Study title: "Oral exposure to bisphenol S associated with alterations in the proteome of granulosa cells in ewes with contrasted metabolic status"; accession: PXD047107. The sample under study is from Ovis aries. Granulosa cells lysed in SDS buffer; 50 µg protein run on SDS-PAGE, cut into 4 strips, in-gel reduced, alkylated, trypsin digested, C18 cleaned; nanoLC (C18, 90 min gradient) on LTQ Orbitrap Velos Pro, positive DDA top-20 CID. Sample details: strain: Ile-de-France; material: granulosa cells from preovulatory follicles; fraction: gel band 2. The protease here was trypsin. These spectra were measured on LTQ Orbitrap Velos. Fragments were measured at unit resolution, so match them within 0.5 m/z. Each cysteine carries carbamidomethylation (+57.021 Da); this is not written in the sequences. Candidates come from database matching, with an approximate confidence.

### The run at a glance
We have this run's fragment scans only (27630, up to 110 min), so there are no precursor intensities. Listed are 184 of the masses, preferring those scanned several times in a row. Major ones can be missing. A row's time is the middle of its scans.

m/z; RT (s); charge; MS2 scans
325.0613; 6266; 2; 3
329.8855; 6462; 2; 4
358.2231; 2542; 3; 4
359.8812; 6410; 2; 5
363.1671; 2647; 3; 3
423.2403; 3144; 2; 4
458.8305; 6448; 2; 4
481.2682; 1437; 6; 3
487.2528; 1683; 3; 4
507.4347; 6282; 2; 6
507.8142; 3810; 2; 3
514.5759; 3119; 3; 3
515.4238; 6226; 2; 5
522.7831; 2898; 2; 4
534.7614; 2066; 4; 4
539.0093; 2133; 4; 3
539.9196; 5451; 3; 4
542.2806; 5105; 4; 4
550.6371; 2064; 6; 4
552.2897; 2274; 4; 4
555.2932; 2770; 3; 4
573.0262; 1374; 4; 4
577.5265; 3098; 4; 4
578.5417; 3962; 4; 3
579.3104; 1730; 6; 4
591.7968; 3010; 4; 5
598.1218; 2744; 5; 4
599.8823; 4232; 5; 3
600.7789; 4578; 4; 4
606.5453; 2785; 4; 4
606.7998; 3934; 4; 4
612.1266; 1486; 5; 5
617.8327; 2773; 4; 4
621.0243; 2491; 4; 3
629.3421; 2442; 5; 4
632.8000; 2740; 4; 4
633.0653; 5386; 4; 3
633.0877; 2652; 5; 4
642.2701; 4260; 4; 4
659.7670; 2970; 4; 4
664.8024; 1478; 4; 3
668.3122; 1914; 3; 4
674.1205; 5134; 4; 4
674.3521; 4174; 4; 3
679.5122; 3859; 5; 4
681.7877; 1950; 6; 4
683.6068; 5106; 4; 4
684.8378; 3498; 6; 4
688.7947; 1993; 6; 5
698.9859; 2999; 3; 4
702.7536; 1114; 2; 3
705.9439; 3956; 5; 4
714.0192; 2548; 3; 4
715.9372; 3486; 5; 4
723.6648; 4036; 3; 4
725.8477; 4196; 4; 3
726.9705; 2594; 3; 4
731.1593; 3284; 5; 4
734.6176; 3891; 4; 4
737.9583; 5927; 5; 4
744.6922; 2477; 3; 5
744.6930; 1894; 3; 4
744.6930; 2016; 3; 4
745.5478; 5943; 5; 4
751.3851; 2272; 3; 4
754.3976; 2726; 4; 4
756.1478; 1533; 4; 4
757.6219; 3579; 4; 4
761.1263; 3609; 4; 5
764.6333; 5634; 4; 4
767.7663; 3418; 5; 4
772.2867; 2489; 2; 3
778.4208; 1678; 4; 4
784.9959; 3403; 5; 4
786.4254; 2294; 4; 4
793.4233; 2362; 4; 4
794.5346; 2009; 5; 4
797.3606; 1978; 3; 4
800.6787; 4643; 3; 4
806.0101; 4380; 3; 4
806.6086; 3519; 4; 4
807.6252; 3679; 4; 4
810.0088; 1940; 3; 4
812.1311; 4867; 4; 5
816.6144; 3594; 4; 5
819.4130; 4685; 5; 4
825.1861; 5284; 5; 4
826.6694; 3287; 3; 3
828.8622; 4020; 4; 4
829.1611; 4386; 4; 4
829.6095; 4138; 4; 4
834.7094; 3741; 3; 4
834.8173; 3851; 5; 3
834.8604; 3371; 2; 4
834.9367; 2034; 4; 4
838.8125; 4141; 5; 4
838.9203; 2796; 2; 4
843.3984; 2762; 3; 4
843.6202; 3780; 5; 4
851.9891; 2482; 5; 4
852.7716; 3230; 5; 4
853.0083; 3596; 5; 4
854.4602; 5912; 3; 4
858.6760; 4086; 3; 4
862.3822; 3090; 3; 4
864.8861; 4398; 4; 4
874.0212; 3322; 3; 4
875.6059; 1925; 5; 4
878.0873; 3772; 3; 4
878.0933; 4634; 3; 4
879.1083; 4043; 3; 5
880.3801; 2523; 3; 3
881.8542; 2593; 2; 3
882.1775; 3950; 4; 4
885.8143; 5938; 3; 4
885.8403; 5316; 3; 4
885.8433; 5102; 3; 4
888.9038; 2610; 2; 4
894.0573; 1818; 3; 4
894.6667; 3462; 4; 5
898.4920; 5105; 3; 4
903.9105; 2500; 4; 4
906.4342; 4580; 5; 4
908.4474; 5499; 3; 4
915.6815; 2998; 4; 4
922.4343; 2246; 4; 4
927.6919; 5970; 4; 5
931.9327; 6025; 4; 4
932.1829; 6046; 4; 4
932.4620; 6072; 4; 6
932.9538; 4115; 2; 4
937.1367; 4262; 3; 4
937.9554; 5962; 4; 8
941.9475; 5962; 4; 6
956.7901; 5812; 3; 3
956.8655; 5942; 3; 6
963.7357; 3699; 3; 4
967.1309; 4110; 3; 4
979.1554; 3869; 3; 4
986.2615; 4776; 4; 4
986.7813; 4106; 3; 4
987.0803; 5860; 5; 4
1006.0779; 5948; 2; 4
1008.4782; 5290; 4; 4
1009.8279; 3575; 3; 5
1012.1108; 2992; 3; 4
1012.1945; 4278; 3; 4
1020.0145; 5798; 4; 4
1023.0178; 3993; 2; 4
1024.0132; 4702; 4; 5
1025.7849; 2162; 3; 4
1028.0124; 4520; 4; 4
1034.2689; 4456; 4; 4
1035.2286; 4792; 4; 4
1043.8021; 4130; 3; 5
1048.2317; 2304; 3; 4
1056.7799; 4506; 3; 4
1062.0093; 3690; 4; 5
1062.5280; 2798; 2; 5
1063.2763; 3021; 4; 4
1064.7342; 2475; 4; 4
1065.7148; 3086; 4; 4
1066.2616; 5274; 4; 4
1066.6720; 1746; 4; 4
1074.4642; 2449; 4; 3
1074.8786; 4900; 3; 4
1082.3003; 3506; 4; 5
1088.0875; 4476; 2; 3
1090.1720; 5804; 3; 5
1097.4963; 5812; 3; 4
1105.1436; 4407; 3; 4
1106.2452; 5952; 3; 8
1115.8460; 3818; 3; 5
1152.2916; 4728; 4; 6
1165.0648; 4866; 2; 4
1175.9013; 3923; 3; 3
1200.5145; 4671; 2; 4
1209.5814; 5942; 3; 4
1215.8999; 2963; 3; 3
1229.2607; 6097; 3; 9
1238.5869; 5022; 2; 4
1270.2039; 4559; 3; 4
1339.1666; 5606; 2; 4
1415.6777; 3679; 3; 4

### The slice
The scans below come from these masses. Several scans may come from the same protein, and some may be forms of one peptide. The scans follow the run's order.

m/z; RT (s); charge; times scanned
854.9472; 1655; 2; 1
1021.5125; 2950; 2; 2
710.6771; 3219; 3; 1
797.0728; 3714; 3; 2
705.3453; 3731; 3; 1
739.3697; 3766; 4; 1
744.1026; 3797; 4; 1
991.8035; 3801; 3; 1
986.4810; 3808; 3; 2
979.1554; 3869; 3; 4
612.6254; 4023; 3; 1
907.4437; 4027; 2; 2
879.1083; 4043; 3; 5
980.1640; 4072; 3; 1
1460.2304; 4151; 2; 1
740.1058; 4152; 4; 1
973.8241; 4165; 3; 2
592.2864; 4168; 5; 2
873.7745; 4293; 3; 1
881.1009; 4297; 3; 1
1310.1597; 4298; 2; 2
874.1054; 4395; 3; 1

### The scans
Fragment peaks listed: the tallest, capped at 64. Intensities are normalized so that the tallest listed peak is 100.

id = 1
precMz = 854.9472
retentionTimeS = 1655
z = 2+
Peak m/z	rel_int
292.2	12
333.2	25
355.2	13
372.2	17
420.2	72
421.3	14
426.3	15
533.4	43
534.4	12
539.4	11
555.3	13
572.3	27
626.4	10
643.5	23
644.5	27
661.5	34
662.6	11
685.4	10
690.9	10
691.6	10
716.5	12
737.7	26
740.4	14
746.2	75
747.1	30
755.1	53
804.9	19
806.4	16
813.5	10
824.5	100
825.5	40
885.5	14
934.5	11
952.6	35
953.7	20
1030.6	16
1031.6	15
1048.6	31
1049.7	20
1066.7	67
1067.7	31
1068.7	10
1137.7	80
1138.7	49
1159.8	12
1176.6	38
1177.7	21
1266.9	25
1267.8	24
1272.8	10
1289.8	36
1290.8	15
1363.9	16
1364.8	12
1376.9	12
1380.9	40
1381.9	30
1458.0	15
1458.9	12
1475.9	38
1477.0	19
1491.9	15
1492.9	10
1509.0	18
Ions assigned:
  333.2 y3
  420.2 y4
  533.4 y5
  661.5 y6
  824.5 y7
  952.6 y8
  1066.7 y9
  1137.7 y10
  1266.9 y11
  1380.9 y12
  690.9 y12++
  755.1 y13++
  572.3 b5
  885.5 b8
  1048.6 b9
  1176.6 b10
  1289.8 b11
  1376.9 b12
  1475.9 b13
  644.5 y6-NH3
  426.3 b4-NH3
  555.3 b5-NH3
  626.4 b6-NH3
  740.4 b7-NH3
  1030.6 b9-H2O
  1272.8 b11-NH3
  643.5 b6 or y6-H2O
  421.3 y4 M+1
  534.4 y5 M+1
  662.6 y6 M+1
  825.5 y7 M+1
  953.7 y8 M+1
  1067.7 y9 M+1
  1138.7 y10 M+1
  1177.7 b10 M+1
  1267.8 y11 M+1
  1290.8 b11 M+1
  1381.9 y12 M+1
  1477.0 b13 M+1
Peptide: TVQNEANKYQLSVSK (99%)
Protein: Fibrinogen beta chain (JEQ12_007054, A0A836CUX2)

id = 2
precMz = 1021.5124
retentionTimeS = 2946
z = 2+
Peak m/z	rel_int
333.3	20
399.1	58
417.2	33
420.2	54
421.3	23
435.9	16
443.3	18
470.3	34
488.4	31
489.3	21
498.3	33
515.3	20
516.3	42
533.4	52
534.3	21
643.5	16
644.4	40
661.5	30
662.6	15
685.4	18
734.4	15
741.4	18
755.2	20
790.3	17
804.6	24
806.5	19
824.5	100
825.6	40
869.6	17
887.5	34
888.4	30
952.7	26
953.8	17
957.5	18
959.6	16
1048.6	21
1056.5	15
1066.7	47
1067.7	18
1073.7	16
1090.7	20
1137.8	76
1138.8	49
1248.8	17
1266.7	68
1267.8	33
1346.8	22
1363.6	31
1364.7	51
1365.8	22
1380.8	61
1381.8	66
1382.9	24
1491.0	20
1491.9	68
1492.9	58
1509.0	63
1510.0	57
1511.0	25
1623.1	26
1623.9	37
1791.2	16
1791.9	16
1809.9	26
Relative to scan 1, the neutral mass is about 333.13 Da heavier. The peaks in common include that scan's y6, y7, y8, y9, y10, y11, y12 and y13++. Shifted by that mass: that scan's b9 to 1381.8 (b12 here), b11 to 1623.1 (b14 here).
Ions assigned:
  333.3 y3
  420.2 y4
  533.4 y5
  661.5 y6
  824.5 y7
  952.7 y8
  1066.7 y9
  1137.8 y10
  1266.7 y11
  1380.8 y12
  1509.0 y13
  755.2 y13++
  804.6 y14++
  957.5 y17++
  1090.7 b10
  1381.8 b12
  1623.1 b14
  515.3 y5-H2O
  643.5 y6-H2O
  806.5 y7-H2O
  1048.6 y9-H2O
  1248.8 y11-H2O
  417.2 b4-H2O
  516.3 b5-H2O
  887.5 b8-H2O
  959.6 b9-NH3
  1791.9 b16-NH3
  644.4 b6-H2O or y6-NH3
  825.6 y7 M+1
  953.8 y8 M+1
  1067.7 y9 M+1
  1138.8 y10 M+1
  1267.8 y11 M+1
  1382.9 b12 M+1
  1510.0 y13 M+1
Peptide: EGFTVQNEANKYQLSVSK (99%)
Protein: Fibrinogen beta chain (JEQ12_007054, A0A836CUX2)

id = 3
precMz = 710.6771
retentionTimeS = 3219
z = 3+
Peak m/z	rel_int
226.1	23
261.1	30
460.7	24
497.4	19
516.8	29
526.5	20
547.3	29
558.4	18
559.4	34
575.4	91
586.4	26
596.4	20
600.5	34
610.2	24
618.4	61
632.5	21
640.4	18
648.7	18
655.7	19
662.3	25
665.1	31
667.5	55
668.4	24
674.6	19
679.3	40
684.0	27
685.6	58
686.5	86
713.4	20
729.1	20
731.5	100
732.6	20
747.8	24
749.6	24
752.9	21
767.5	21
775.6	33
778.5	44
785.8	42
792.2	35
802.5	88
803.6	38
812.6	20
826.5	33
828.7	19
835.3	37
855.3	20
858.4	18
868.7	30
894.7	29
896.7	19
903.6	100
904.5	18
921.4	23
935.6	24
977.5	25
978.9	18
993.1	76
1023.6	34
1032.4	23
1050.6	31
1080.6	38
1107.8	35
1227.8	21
Ions assigned:
  261.1 y2
  575.4 y5
  802.5 y7
  903.6 y8
  1050.6 y9
  1107.8 y10
  547.3 b5
  618.4 b6
  731.5 b7
  894.7 b8
  1023.6 b9
  1080.6 b10
  1227.8 b11
  665.1 b12++
  778.5 b14++
  835.3 b15++
  935.6 b17++
  558.4 y5-NH3
  516.8 y9-H2O++
  713.4 b7-H2O
  826.5 b15-H2O++
  732.6 b7 M+1
  803.6 y7 M+1
  904.5 y8 M+1
Peptide: GDKVM[+15.9949]AIYEGFTVQNEANK (99%)
Protein: Fibrinogen beta chain (JEQ12_007054, A0A836CUX2)

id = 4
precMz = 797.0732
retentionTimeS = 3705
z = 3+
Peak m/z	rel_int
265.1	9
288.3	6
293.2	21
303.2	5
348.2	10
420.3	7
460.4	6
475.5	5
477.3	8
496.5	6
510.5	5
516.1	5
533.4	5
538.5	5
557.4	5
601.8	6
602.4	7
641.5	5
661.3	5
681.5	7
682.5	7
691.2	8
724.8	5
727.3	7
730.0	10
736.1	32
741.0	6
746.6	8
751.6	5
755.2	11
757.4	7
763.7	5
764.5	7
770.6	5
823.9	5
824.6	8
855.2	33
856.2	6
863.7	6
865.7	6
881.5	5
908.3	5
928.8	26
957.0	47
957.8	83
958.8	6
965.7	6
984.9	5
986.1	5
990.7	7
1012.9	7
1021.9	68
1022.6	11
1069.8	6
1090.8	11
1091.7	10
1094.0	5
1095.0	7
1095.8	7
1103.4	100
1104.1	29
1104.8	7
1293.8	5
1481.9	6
Compared with scan 2, the neutral mass is about 347.19 Da heavier. The peaks in common include that scan's y4, y5, y6, y7, y13++ and y17++.
Ions assigned:
  420.3 y4
  533.4 y5
  661.3 y6
  824.6 y7
  691.2 y12++
  755.2 y13++
  855.2 y15++
  928.8 y16++
  957.0 y17++
  1021.9 y18++
  1103.4 y19++
  736.1 y19+++
  348.2 b3
  477.3 b4
  881.5 b8
  730.0 y19-H2O+++
  764.5 b7-H2O
Peptide: AIYEGFTVQNEANKYQLSVSK (99%)
Protein: Fibrinogen beta chain (JEQ12_007054, A0A836CUX2)

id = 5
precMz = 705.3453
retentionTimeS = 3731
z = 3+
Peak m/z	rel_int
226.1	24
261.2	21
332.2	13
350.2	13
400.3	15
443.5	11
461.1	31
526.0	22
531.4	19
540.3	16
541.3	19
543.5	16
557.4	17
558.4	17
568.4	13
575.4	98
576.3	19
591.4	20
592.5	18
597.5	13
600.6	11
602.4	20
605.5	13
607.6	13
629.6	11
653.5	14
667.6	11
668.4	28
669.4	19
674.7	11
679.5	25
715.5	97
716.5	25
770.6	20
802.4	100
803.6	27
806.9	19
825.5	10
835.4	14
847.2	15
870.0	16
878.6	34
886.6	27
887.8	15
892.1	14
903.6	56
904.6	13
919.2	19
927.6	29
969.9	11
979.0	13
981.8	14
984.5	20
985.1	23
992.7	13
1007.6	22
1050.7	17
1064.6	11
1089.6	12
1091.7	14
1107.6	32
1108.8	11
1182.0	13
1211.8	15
Relative to scan 3, the neutral mass is about 16.00 Da lighter. Recurring here: scan 3's y2, y5, y7, y8, y9 and y10. Shifted by that mass: that scan's b5 to 531.4, b6 to 602.4, b7 to 715.5, b8 to 878.6, b9 to 1007.6.
Ions assigned:
  261.2 y2
  332.2 y3
  461.1 y4
  575.4 y5
  802.4 y7
  903.6 y8
  1050.7 y9
  526.0 y9++
  1107.6 y10
  400.3 b4
  531.4 b5
  602.4 b6
  715.5 b7
  878.6 b8
  1007.6 b9
  1064.6 b10
  1211.8 b11
  770.6 b14++
  892.1 b16++
  927.6 b17++
  984.5 b18++
  557.4 y5-H2O
  1089.6 y10-H2O
  597.5 b11-H2O++
  576.3 y5 M+1
  716.5 b7 M+1
  803.6 y7 M+1
  904.6 y8 M+1
  1108.8 y10 M+1
Peptide: GDKVMAIYEGFTVQNEANK (98%)
Protein: Fibrinogen beta chain (JEQ12_007054, A0A836CUX2)

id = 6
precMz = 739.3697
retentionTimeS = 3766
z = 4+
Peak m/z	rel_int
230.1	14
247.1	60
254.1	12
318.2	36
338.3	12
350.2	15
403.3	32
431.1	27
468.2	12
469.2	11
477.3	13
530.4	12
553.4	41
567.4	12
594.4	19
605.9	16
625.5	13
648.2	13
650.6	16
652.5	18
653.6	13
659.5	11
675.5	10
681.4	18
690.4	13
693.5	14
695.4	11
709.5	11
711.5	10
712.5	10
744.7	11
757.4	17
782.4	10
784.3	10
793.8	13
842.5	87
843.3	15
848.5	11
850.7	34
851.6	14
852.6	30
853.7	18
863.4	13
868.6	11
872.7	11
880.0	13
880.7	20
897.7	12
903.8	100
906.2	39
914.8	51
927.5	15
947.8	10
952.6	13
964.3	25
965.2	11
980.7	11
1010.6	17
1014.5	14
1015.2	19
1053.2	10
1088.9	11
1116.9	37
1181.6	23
Ions assigned:
  338.3 y2
  553.4 y4
  652.5 y5
  852.6 y7
  980.7 y8
  693.5 y11++
  793.8 y13++
  850.7 y14++
  914.8 y15++
  964.3 y16++
  1014.5 y17++
  1116.9 y19++
  903.8 y23+++
  247.1 b2
  318.2 b3
  594.4 b5
  927.5 b8
  842.5 b15++
  1010.6 b9-H2O
  403.3 a4
  695.4 a6
  853.7 y7 M+1
Peptide: VM[+15.9949]AIYEGFTVQNEANKYQLSVSKYR (99%)
Protein: Fibrinogen beta chain (JEQ12_007054, A0A836CUX2)

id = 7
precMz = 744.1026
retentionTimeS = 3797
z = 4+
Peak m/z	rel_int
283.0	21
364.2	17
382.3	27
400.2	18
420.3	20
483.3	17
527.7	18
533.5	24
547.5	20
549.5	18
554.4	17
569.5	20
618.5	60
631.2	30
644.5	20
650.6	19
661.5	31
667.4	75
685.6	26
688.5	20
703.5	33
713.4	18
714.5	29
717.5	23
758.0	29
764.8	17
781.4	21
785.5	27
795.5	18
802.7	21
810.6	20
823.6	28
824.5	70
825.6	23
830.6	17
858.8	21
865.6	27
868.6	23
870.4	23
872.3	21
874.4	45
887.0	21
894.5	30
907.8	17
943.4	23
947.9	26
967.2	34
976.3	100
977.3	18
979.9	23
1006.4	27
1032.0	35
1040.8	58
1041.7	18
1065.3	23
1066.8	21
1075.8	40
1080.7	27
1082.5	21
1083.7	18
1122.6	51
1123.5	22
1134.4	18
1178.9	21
Against scan 3, the neutral mass is about 843.37 Da heavier. Recurring here: that scan's b5, b6, b8 and b10.
Ions assigned:
  420.3 y4
  533.5 y5
  661.5 y6
  824.5 y7
  569.5 y10++
  823.6 y14++
  874.4 y15++
  947.9 y16++
  976.3 y17++
  1040.8 y18++
  1178.9 y20++
  400.2 b4
  547.5 b5
  618.5 b6
  894.5 b8
  1080.7 b10
  1075.8 b19++
  644.5 y6-NH3
  382.3 b4-H2O
  703.5 a7
  714.5 b13++ or b7-NH3
  1066.8 y9 or b19-H2O++
  825.6 y7 M+1
Peptide: GDKVM[+15.9949]AIYEGFTVQNEANKYQLSVSK and a calcium ion in place of two protons (+37.947 Da), position not fixed by the fragments (90%)
Protein: Fibrinogen beta chain (JEQ12_007054, A0A836CUX2)

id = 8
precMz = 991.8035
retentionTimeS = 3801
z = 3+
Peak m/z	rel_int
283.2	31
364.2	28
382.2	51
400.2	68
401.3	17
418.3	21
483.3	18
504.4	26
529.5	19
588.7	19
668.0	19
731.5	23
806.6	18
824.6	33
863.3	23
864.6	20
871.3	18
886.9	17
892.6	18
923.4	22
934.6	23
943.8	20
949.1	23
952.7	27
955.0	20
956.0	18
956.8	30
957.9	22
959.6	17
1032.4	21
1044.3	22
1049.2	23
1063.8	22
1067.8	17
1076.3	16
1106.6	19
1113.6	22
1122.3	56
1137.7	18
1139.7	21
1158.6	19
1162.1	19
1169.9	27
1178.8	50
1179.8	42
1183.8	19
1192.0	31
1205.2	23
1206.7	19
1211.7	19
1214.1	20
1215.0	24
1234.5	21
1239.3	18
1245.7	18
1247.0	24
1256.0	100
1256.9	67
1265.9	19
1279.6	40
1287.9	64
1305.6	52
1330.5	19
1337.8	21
Ions assigned: none
Peptide: unknown

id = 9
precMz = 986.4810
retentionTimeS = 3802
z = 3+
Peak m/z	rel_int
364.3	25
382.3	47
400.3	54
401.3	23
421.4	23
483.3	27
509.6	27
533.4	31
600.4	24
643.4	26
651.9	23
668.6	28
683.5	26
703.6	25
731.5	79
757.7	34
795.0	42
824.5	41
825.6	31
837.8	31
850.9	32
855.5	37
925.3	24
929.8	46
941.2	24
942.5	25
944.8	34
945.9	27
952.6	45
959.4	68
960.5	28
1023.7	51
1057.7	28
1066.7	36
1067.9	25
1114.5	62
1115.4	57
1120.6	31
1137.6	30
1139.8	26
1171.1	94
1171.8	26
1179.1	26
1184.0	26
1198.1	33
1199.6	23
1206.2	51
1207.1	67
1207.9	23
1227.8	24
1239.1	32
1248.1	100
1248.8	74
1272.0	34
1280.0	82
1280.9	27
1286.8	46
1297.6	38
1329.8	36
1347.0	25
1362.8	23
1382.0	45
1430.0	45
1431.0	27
Ions assigned:
  533.4 y5
  824.5 y7
  952.6 y8
  1066.7 y9
  1137.6 y10
  1114.5 y19++
  1206.2 y21++
  1280.0 y22++
  400.3 b4
  731.5 b7
  643.4 y6-H2O
  382.3 b4-H2O
  600.4 b6-H2O
  1362.8 b24++ or y12-H2O
Peptide: GDKVM[+15.9949]AIYEGFTVQNEANKYQLSVSK, carrying a sodium ion in place of a proton (+21.982 Da) at an undetermined site (40%)
Protein: Fibrinogen beta chain (JEQ12_007054, A0A836CUX2), if the peptide is right

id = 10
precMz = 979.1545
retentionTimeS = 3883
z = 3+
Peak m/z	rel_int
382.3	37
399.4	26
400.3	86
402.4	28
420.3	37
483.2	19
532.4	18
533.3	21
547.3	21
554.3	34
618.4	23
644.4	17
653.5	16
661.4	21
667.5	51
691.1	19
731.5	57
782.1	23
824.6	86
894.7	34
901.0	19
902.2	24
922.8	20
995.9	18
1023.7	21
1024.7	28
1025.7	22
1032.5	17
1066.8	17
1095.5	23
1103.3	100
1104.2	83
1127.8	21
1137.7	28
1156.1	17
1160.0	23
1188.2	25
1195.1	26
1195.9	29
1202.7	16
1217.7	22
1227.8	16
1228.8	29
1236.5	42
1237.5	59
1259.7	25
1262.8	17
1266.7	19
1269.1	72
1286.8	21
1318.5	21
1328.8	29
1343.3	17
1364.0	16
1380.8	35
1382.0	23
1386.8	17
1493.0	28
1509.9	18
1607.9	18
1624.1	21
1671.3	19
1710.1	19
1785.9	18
Against scan 7, this peptide measures about 37.94 Da lighter. Shared peaks include that scan's b4, b5, b6, b8, y4, y5, y6 and y7. Moved by the same mass, divided by the ion's charge: scan 7's y20++ to 1160.0.
Ions assigned:
  420.3 y4
  533.3 y5
  661.4 y6
  824.6 y7
  1066.8 y9
  1137.7 y10
  1266.7 y11
  1380.8 y12
  691.1 y12++
  1607.9 y14
  1103.3 y19++
  1160.0 y20++
  1195.1 y21++
  1269.1 y22++
  1318.5 y23++
  400.3 b4
  547.3 b5
  618.4 b6
  731.5 b7
  894.7 b8
  1023.7 b9
  1227.8 b11
  1328.8 b12
  402.4 y4-H2O
  644.4 y6-NH3
  1259.7 y22-H2O++
  382.3 b4-H2O
  1382.0 y12 M+1
Peptide: GDKVM[+15.9949]AIYEGFTVQNEANKYQLSVSK (99%)
Protein: Fibrinogen beta chain (JEQ12_007054, A0A836CUX2)

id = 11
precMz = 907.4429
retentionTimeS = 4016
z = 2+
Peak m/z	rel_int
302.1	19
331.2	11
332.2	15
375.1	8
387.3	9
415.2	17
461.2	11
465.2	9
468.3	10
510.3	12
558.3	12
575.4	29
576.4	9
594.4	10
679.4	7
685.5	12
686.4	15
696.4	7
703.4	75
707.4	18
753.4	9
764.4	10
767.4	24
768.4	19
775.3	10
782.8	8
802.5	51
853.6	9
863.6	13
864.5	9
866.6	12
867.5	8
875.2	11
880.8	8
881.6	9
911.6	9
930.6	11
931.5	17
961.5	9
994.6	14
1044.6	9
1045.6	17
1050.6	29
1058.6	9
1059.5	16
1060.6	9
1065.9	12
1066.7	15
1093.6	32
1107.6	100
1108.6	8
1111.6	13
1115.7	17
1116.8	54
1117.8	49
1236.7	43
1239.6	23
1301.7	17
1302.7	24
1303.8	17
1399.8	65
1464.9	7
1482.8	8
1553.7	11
Compared with scan 5, this peptide measures about 300.14 Da lighter. Shared peaks include that scan's y3, y4, y5, y7, y9 and y10. Moved by the same mass: scan 5's b6 to 302.1 (b3 here), b7 to 415.2 (b4 here), b9 to 707.4 (b6 here), b10 to 764.4 (b7 here), b11 to 911.6 (b8 here).
Ions assigned:
  332.2 y3
  461.2 y4
  575.4 y5
  703.4 y6
  802.5 y7
  1050.6 y9
  1107.6 y10
  1236.7 y11
  1399.8 y12
  302.1 b3
  415.2 b4
  707.4 b6
  764.4 b7
  911.6 b8
  1111.6 b10
  1239.6 b11
  1482.8 b13
  1553.7 b14
  558.3 y5-NH3
  685.5 y6-H2O
  686.4 y6-NH3
  994.6 b9-H2O
  1093.6 b10-H2O
  1464.9 b13-H2O
  387.3 a4
  679.4 a6
  576.4 y5 M+1
  1108.6 y10 M+1
Peptide: VMAIYEGFTVQNEANK (99%)
Protein: Fibrinogen beta chain (JEQ12_007054, A0A836CUX2)

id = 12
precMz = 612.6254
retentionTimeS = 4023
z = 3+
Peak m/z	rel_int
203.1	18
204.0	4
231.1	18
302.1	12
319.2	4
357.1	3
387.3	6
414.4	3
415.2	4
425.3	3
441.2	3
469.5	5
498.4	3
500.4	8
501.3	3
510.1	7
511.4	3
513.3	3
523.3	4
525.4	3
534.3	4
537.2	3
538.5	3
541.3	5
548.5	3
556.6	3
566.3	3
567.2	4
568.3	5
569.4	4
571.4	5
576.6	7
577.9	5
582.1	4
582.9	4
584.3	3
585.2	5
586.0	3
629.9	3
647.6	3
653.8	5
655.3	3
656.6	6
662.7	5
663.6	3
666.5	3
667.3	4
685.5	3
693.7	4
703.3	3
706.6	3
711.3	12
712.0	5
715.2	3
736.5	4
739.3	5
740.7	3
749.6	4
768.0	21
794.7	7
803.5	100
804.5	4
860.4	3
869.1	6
Ions assigned:
  703.3 y6
  768.0 y13++
  803.5 y14++
  231.1 b2
  302.1 b3
  415.2 b4
  203.1 a2
  711.3 y12++ or b6-H2O
Peptide: VMAIYEGFTVQNEANK with a sodium ion in place of a proton (+21.982 Da); the site is not settled (40%)
Protein: Fibrinogen beta chain (JEQ12_007054, A0A836CUX2), if the peptide is right

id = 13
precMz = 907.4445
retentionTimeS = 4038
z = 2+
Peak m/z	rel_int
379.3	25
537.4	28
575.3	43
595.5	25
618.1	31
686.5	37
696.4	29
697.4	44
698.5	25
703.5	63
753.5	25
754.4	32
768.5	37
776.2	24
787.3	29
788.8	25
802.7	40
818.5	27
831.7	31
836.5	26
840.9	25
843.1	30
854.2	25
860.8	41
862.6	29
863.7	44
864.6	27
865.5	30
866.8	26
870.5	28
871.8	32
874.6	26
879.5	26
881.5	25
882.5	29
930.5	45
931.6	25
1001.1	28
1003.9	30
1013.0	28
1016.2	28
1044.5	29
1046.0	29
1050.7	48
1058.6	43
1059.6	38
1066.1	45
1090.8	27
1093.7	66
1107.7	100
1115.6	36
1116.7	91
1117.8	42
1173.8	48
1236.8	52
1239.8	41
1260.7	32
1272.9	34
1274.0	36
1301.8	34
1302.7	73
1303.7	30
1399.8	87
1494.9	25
Same precursor as scan 11 and at about the same time. The peaks in common include that scan's b11, y5, y6, y7, y9, y10, y11 and y12.
Ions assigned:
  575.3 y5
  703.5 y6
  802.7 y7
  1050.7 y9
  1107.7 y10
  1236.8 y11
  1399.8 y12
  1239.8 b11
  1494.9 y13-H2O
  1093.7 b10-H2O
Peptide: VMAIYEGFTVQNEANK (90%)
Protein: Fibrinogen beta chain (JEQ12_007054, A0A836CUX2)

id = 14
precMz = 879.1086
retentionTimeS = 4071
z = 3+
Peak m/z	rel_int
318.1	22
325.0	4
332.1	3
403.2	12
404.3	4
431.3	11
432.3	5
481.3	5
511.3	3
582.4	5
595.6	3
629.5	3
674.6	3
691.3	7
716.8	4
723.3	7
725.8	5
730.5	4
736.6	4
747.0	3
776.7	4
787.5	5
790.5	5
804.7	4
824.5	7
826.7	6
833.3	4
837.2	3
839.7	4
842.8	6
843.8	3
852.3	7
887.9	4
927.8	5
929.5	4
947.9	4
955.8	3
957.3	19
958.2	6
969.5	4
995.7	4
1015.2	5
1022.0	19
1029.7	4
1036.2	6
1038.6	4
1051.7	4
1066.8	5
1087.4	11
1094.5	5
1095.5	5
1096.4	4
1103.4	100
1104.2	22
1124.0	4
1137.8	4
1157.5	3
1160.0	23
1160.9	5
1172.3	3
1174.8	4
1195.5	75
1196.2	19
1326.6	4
Compared with scan 10, this peptide measures about 300.14 Da lighter. Shared peaks include scan 10's y7, y19++, y20++ and y21++. Shifted by that mass: that scan's b6 to 318.1 (b3 here), b7 to 431.3 (b4 here), b9 to 723.3 (b6 here).
Ions assigned:
  824.5 y7
  957.3 y17++
  1022.0 y18++
  1103.4 y19++
  1160.0 y20++
  1195.5 y21++
  318.1 b3
  431.3 b4
  723.3 b6
  403.2 y4-NH3 or a4
Peptide: VM[+15.9949]AIYEGFTVQNEANKYQLSVSK (99%)
Protein: Fibrinogen beta chain (JEQ12_007054, A0A836CUX2)

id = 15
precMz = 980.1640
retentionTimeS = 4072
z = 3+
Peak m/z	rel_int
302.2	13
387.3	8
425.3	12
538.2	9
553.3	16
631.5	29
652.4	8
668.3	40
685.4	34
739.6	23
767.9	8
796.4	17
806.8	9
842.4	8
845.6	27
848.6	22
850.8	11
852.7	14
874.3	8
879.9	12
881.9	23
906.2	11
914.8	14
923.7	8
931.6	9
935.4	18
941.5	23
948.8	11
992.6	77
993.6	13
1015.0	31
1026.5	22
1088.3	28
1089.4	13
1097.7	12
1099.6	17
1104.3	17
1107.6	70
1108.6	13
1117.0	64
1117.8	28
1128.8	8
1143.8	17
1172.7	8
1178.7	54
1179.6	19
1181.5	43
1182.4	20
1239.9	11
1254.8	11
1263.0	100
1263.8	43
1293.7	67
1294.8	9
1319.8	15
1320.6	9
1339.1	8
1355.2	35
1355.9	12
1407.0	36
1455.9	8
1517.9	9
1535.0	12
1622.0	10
Compared with scan 6, this peptide measures about 15.98 Da lighter. Shared peaks include that scan's y4, y5, y7, y14++, y15++, y17++ and y19++. Shifted by that mass: that scan's b3 to 302.2.
Ions assigned:
  553.3 y4
  652.4 y5
  739.6 y6
  852.7 y7
  850.8 y14++
  914.8 y15++
  1015.0 y17++
  1088.3 y18++
  1117.0 y19++
  1181.5 y20++
  1263.0 y21++
  879.9 y22+++
  1355.2 y23++
  302.2 b3
  1107.6 y19-H2O++
  874.3 y22-NH3+++
  668.3 b12-H2O++
  387.3 a4
  1143.8 y9 or b20++
Peptide: VMAIYEGFTVQNEANKYQLSVSKYR (99%)
Protein: Fibrinogen beta chain (JEQ12_007054, A0A836CUX2)

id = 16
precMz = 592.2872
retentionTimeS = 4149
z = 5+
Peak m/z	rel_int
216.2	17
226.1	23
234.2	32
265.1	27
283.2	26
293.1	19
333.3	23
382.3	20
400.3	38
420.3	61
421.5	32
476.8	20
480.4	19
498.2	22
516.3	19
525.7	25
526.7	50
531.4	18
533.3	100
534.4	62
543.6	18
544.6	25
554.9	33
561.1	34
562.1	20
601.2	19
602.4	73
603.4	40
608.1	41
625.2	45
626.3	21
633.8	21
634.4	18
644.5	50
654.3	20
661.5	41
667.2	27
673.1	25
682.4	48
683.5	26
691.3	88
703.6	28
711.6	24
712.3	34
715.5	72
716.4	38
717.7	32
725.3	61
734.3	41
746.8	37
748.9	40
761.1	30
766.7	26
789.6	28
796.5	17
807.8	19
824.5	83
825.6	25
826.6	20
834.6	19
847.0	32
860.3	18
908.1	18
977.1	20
Relative to scan 7, this peptide measures about 15.98 Da lighter. Shared peaks include scan 7's b4, y4, y5, y6 and y7. Moved by the same mass: scan 7's b5 to 531.4, b6 to 602.4.
Ions assigned:
  234.2 y2
  333.3 y3
  420.3 y4
  533.3 y5
  661.5 y6
  824.5 y7
  476.8 y8++
  400.3 b4
  531.4 b5
  602.4 b6
  715.5 b7
  725.3 b13++
  789.6 b14++
  712.3 b19+++
  766.7 b20+++
  216.2 y2-H2O
  283.2 b3-H2O
  382.3 b4-H2O
  716.4 b7 M+1
  825.6 y7 M+1
Peptide: GDKVMAIYEGFTVQNEANKYQLSVSK, carrying a calcium ion in place of two protons (+37.947 Da) at an undetermined site (90%)
Protein: Fibrinogen beta chain (JEQ12_007054, A0A836CUX2)

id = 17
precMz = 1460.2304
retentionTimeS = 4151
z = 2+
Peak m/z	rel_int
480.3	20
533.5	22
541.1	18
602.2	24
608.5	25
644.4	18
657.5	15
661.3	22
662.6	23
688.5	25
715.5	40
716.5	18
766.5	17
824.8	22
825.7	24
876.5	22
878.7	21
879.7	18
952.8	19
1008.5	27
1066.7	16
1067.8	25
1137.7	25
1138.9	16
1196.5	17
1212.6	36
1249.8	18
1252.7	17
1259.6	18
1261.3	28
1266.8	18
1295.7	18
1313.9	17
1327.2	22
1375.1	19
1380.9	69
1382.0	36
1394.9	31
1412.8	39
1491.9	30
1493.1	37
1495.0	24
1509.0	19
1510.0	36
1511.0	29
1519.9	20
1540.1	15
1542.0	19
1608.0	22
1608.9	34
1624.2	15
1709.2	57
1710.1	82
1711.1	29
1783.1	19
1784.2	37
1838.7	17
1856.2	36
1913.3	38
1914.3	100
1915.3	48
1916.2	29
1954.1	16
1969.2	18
Compared with scan 10, the neutral mass is about 16.00 Da lighter. Recurring here: scan 10's y5, y6, y7, y9, y10, y11, y12 and y14. Moved by the same mass: scan 10's b7 to 715.5, b8 to 878.7.
Ions assigned:
  533.5 y5
  661.3 y6
  824.8 y7
  952.8 y8
  1066.7 y9
  1137.7 y10
  1266.8 y11
  1380.9 y12
  1509.0 y13
  1608.0 y14
  1709.2 y15
  1856.2 y16
  1913.3 y17
  715.5 b7
  878.7 b8
  1540.1 b14
  1783.1 b16
  644.4 y6-NH3
  1249.8 y11-NH3
  1491.9 y13-NH3
  1295.7 b12-NH3
  1394.9 b13-NH3
  716.5 b7 M+1
  1138.9 y10 M+1
  1382.0 y12 M+1
Peptide: GDKVMAIYEGFTVQNEANKYQLSVSK (99%)
Protein: Fibrinogen beta chain (JEQ12_007054, A0A836CUX2)

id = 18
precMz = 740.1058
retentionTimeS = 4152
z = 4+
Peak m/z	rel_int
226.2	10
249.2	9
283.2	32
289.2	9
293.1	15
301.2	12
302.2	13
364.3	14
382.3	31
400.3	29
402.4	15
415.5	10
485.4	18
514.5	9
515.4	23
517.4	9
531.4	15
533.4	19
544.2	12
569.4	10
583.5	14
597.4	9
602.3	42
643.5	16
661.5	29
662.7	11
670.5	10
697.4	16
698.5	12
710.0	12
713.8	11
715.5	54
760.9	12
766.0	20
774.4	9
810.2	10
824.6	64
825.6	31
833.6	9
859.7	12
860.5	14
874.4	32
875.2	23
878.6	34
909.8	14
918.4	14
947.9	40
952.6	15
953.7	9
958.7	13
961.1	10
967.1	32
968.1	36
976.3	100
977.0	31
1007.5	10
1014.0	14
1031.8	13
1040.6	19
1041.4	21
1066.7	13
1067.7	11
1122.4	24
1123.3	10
Same neutral mass as scan 16, in a different charge state and at about the same time. A modification may sit on another residue here, which would move the fragments between the two sites. Shared peaks include scan 16's b4, b5, b6, b7, y5, y6 and y7.
Ions assigned:
  533.4 y5
  661.5 y6
  824.6 y7
  952.6 y8
  1066.7 y9
  569.4 y10++
  710.0 y12++
  947.9 y16++
  976.3 y17++
  1040.6 y18++
  1122.4 y19++
  301.2 b3
  400.3 b4
  531.4 b5
  602.3 b6
  715.5 b7
  878.6 b8
  402.4 y4-H2O
  515.4 y5-H2O
  643.5 y6-H2O
  283.2 b3-H2O
  382.3 b4-H2O
  860.5 b8-H2O
  697.4 b7-H2O or b13-H2O++
  662.7 y6 M+1
  825.6 y7 M+1
  953.7 y8 M+1
Peptide: GDKVMAIYEGFTVQNEANKYQLSVSK + a calcium ion in place of two protons (+37.947 Da) (site open) (90%)
Protein: Fibrinogen beta chain (JEQ12_007054, A0A836CUX2)

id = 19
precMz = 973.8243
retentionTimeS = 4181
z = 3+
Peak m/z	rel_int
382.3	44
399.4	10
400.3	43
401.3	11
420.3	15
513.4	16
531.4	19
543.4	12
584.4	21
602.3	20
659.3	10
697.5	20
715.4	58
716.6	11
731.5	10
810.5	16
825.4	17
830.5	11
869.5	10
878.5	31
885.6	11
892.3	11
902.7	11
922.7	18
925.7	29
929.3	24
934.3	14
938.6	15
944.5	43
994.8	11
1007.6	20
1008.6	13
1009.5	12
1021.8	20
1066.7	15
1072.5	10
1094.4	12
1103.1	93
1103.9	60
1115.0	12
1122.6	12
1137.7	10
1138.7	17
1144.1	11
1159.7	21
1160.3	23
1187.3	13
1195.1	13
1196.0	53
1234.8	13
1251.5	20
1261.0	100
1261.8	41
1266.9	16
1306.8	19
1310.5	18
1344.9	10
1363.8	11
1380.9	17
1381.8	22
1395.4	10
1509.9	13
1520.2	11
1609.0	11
The same neutral mass as scan 17, in a different charge state. Recurring here: scan 17's b7, b8, y9, y10 and y12.
Ions assigned:
  420.3 y4
  1066.7 y9
  1137.7 y10
  1380.9 y12
  1021.8 y18++
  1103.1 y19++
  1159.7 y20++
  1195.1 y21++
  1261.0 y22++
  1310.5 y23++
  400.3 b4
  531.4 b5
  602.3 b6
  715.4 b7
  878.5 b8
  1007.6 b9
  1363.8 y12-NH3
  382.3 b4-H2O
  513.4 b5-H2O
  584.4 b6-H2O
  697.5 b7-H2O or b13-H2O++
  401.3 b4 M+1
  716.6 b7 M+1
  1008.6 b9 M+1
Peptide: GDKVMAIYEGFTVQNEANKYQLSVSK (90%)
Protein: Fibrinogen beta chain (JEQ12_007054, A0A836CUX2)

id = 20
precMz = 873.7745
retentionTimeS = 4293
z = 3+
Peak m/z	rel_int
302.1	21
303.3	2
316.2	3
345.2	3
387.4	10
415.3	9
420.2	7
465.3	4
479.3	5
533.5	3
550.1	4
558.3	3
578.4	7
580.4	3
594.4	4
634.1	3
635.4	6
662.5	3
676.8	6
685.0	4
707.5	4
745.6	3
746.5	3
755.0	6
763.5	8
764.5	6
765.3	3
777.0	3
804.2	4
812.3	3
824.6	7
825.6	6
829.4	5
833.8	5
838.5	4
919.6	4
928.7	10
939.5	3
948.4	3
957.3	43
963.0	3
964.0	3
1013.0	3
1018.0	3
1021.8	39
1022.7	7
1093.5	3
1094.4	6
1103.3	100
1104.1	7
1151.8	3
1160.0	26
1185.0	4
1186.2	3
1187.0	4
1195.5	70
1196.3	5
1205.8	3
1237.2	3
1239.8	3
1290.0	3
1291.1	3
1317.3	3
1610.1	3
Against scan 14, this peptide measures about 16.00 Da lighter. Recurring here: that scan's y7, y17++, y18++, y19++, y20++ and y21++. Shifted by that mass: scan 14's b3 to 302.1, b4 to 415.3, b6 to 707.5.
Ions assigned:
  420.2 y4
  533.5 y5
  824.6 y7
  634.1 y11++
  755.0 y13++
  928.7 y16++
  957.3 y17++
  1021.8 y18++
  1103.3 y19++
  1160.0 y20++
  1195.5 y21++
  302.1 b3
  415.3 b4
  578.4 b5
  707.5 b6
  1239.8 b11
  1237.2 b22++
  316.2 y3-NH3
  387.4 a4
Peptide: VMAIYEGFTVQNEANKYQLSVSK (99%)
Protein: Fibrinogen beta chain (JEQ12_007054, A0A836CUX2)

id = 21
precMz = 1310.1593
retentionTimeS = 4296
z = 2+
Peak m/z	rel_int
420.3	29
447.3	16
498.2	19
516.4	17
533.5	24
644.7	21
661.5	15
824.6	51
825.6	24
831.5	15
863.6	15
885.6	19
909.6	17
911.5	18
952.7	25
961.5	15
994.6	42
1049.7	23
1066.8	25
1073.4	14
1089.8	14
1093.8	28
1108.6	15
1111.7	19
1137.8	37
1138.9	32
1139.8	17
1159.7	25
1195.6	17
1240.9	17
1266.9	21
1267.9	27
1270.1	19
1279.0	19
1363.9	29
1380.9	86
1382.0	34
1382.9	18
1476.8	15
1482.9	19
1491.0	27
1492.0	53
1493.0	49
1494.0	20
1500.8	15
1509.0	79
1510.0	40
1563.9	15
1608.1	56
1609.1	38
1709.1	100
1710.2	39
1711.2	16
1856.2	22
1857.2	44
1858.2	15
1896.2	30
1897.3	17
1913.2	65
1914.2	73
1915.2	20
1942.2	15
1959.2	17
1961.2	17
Same neutral mass as scan 20, at another charge and at about the same time. Shared peaks include scan 20's y4, y5, y7, y20++ and y21++.
Ions assigned:
  420.3 y4
  533.5 y5
  661.5 y6
  824.6 y7
  952.7 y8
  1066.8 y9
  1137.8 y10
  1266.9 y11
  1380.9 y12
  1509.0 y13
  1608.1 y14
  1709.1 y15
  1856.2 y16
  1913.2 y17
  1159.7 y20++
  1195.6 y21++
  911.5 b8
  1111.7 b10
  1482.9 b13
  1959.2 b17
  516.4 y5-NH3
  1049.7 y9-NH3
  1363.9 y12-NH3
  1491.0 y13-H2O
  994.6 b9-H2O
  1093.8 b10-H2O
  1942.2 b17-NH3
  825.6 y7 M+1
  1138.9 y10 M+1
  1382.0 y12 M+1
  1510.0 y13 M+1
  1609.1 y14 M+1
  1710.2 y15 M+1
  1914.2 y17 M+1
Peptide: VMAIYEGFTVQNEANKYQLSVSK (99%)
Protein: Fibrinogen beta chain (JEQ12_007054, A0A836CUX2)

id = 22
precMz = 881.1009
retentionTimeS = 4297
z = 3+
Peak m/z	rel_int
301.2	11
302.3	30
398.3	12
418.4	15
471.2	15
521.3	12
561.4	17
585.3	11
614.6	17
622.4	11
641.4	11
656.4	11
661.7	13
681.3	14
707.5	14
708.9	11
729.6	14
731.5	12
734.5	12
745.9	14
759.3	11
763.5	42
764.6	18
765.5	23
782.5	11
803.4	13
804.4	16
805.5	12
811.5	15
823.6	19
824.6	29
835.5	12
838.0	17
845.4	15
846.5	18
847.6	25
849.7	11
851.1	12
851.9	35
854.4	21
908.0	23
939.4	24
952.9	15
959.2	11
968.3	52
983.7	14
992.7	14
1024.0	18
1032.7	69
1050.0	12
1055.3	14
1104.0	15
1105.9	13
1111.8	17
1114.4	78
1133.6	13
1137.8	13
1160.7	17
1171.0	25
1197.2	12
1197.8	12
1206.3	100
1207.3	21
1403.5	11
Compared with scan 21, the neutral mass is about 21.98 Da heavier. Recurring here: scan 21's y7, y8 and y10. Shifted by that mass, divided by the ion's charge: that scan's y20++ to 1171.0, y21++ to 1206.3.
Ions assigned:
  824.6 y7
  952.9 y8
  1137.8 y10
  968.3 y17++
  1032.7 y18++
  1114.4 y19++
  1171.0 y20++
  1206.3 y21++
  302.3 b3
  707.5 b6
  845.4 b15++
  1055.3 b18++
  1111.8 b10 or b19++
Peptide: VMAIYEGFTVQNEANKYQLSVSK and a sodium ion in place of a proton (+21.982 Da), position not fixed by the fragments (90%)
Protein: Fibrinogen beta chain (JEQ12_007054, A0A836CUX2)

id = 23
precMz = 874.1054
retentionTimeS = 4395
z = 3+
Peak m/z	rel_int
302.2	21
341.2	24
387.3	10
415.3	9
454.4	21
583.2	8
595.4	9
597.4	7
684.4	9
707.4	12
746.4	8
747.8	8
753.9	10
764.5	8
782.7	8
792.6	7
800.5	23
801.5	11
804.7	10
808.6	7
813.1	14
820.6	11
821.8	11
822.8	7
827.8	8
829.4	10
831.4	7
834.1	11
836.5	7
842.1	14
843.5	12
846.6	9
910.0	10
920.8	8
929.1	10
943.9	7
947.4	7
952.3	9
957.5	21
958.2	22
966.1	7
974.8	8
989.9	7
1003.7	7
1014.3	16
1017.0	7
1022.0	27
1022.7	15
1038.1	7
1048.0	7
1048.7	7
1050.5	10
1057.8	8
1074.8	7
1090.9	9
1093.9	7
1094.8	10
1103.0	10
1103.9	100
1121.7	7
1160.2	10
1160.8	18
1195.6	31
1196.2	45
Ions assigned:
  929.1 y16++
  957.5 y17++
  1022.0 y18++
  1103.9 y19++
  1160.2 y20++
  1195.6 y21++
  302.2 b3
  415.3 b4
  707.4 b6
  764.5 b7
  1050.5 y9-NH3
  1121.7 y10-NH3
  846.6 y15-H2O++
Peptide: VMAIYEGFTVQNEAN[+0.9840]KYQLSVSK (45%); VMAIYEGFTVQNEANKYQ[+0.9840]LSVSK (15%); VMAIYEGFTVQN[+0.9840]EANKYQLSVSK (15%)
Localization is not certain.
Protein: Fibrinogen beta chain (JEQ12_007054, A0A836CUX2), if the peptide is right

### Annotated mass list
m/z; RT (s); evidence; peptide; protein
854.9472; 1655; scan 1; TVQNEANKYQLSVSK; Fibrinogen beta chain (A0A836CUX2)
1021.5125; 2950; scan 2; EGFTVQNEANKYQLSVSK; Fibrinogen beta chain (A0A836CUX2)
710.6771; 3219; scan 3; GDKVM[+15.9949]AIYEGFTVQNEANK; Fibrinogen beta chain (A0A836CUX2)
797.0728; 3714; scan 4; AIYEGFTVQNEANKYQLSVSK; Fibrinogen beta chain (A0A836CUX2)
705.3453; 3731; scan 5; GDKVMAIYEGFTVQNEANK; Fibrinogen beta chain (A0A836CUX2)
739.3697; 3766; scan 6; VM[+15.9949]AIYEGFTVQNEANKYQLSVSKYR; Fibrinogen beta chain (A0A836CUX2)
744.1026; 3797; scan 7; GDKVM[+15.9949]AIYEGFTVQNEANKYQLSVSK and a calcium ion in place of two protons (+37.947 Da), position not fixed by the fragments; Fibrinogen beta chain (A0A836CUX2)
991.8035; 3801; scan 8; not assigned; -
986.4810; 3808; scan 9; GDKVM[+15.9949]AIYEGFTVQNEANKYQLSVSK plus a sodium ion in place of a proton (+21.982 Da), site not determined (only a guess); Fibrinogen beta chain (A0A836CUX2), if the peptide is right
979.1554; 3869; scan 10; GDKVM[+15.9949]AIYEGFTVQNEANKYQLSVSK; Fibrinogen beta chain (A0A836CUX2)
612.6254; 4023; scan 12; VMAIYEGFTVQNEANK, carrying a sodium ion in place of a proton (+21.982 Da) at an undetermined site (only a guess); Fibrinogen beta chain (A0A836CUX2), if the peptide is right
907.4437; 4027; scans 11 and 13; VMAIYEGFTVQNEANK; Fibrinogen beta chain (A0A836CUX2)
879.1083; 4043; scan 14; VM[+15.9949]AIYEGFTVQNEANKYQLSVSK; Fibrinogen beta chain (A0A836CUX2)
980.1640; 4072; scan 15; VMAIYEGFTVQNEANKYQLSVSKYR; Fibrinogen beta chain (A0A836CUX2)
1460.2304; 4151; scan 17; GDKVMAIYEGFTVQNEANKYQLSVSK; Fibrinogen beta chain (A0A836CUX2)
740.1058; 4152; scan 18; GDKVMAIYEGFTVQNEANKYQLSVSK + a calcium ion in place of two protons (+37.947 Da) (site open); Fibrinogen beta chain (A0A836CUX2)
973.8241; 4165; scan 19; GDKVMAIYEGFTVQNEANKYQLSVSK; Fibrinogen beta chain (A0A836CUX2)
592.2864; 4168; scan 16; GDKVMAIYEGFTVQNEANKYQLSVSK with a calcium ion in place of two protons (+37.947 Da); the site is not settled; Fibrinogen beta chain (A0A836CUX2)
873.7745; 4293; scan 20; VMAIYEGFTVQNEANKYQLSVSK; Fibrinogen beta chain (A0A836CUX2)
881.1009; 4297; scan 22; VMAIYEGFTVQNEANKYQLSVSK with a sodium ion in place of a proton (+21.982 Da) (unlocalised); Fibrinogen beta chain (A0A836CUX2)
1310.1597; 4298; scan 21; VMAIYEGFTVQNEANKYQLSVSK; Fibrinogen beta chain (A0A836CUX2)
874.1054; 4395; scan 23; VMAIYEGFTVQNEAN[+0.9840]KYQLSVSK (only a guess); Fibrinogen beta chain (A0A836CUX2), if the peptide is right

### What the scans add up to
- Scans 1, 2, 3, 4, 5, 6, 7, 10, 11, 13, 14, 15, 16, 17, 18, 19, 20, 21 and 22: 8 peptides of Fibrinogen beta chain (JEQ12_007054, A0A836CUX2). These scans cover residues 352-379 of its 494 residues. Scans 9, 12 and 23 may belong here too.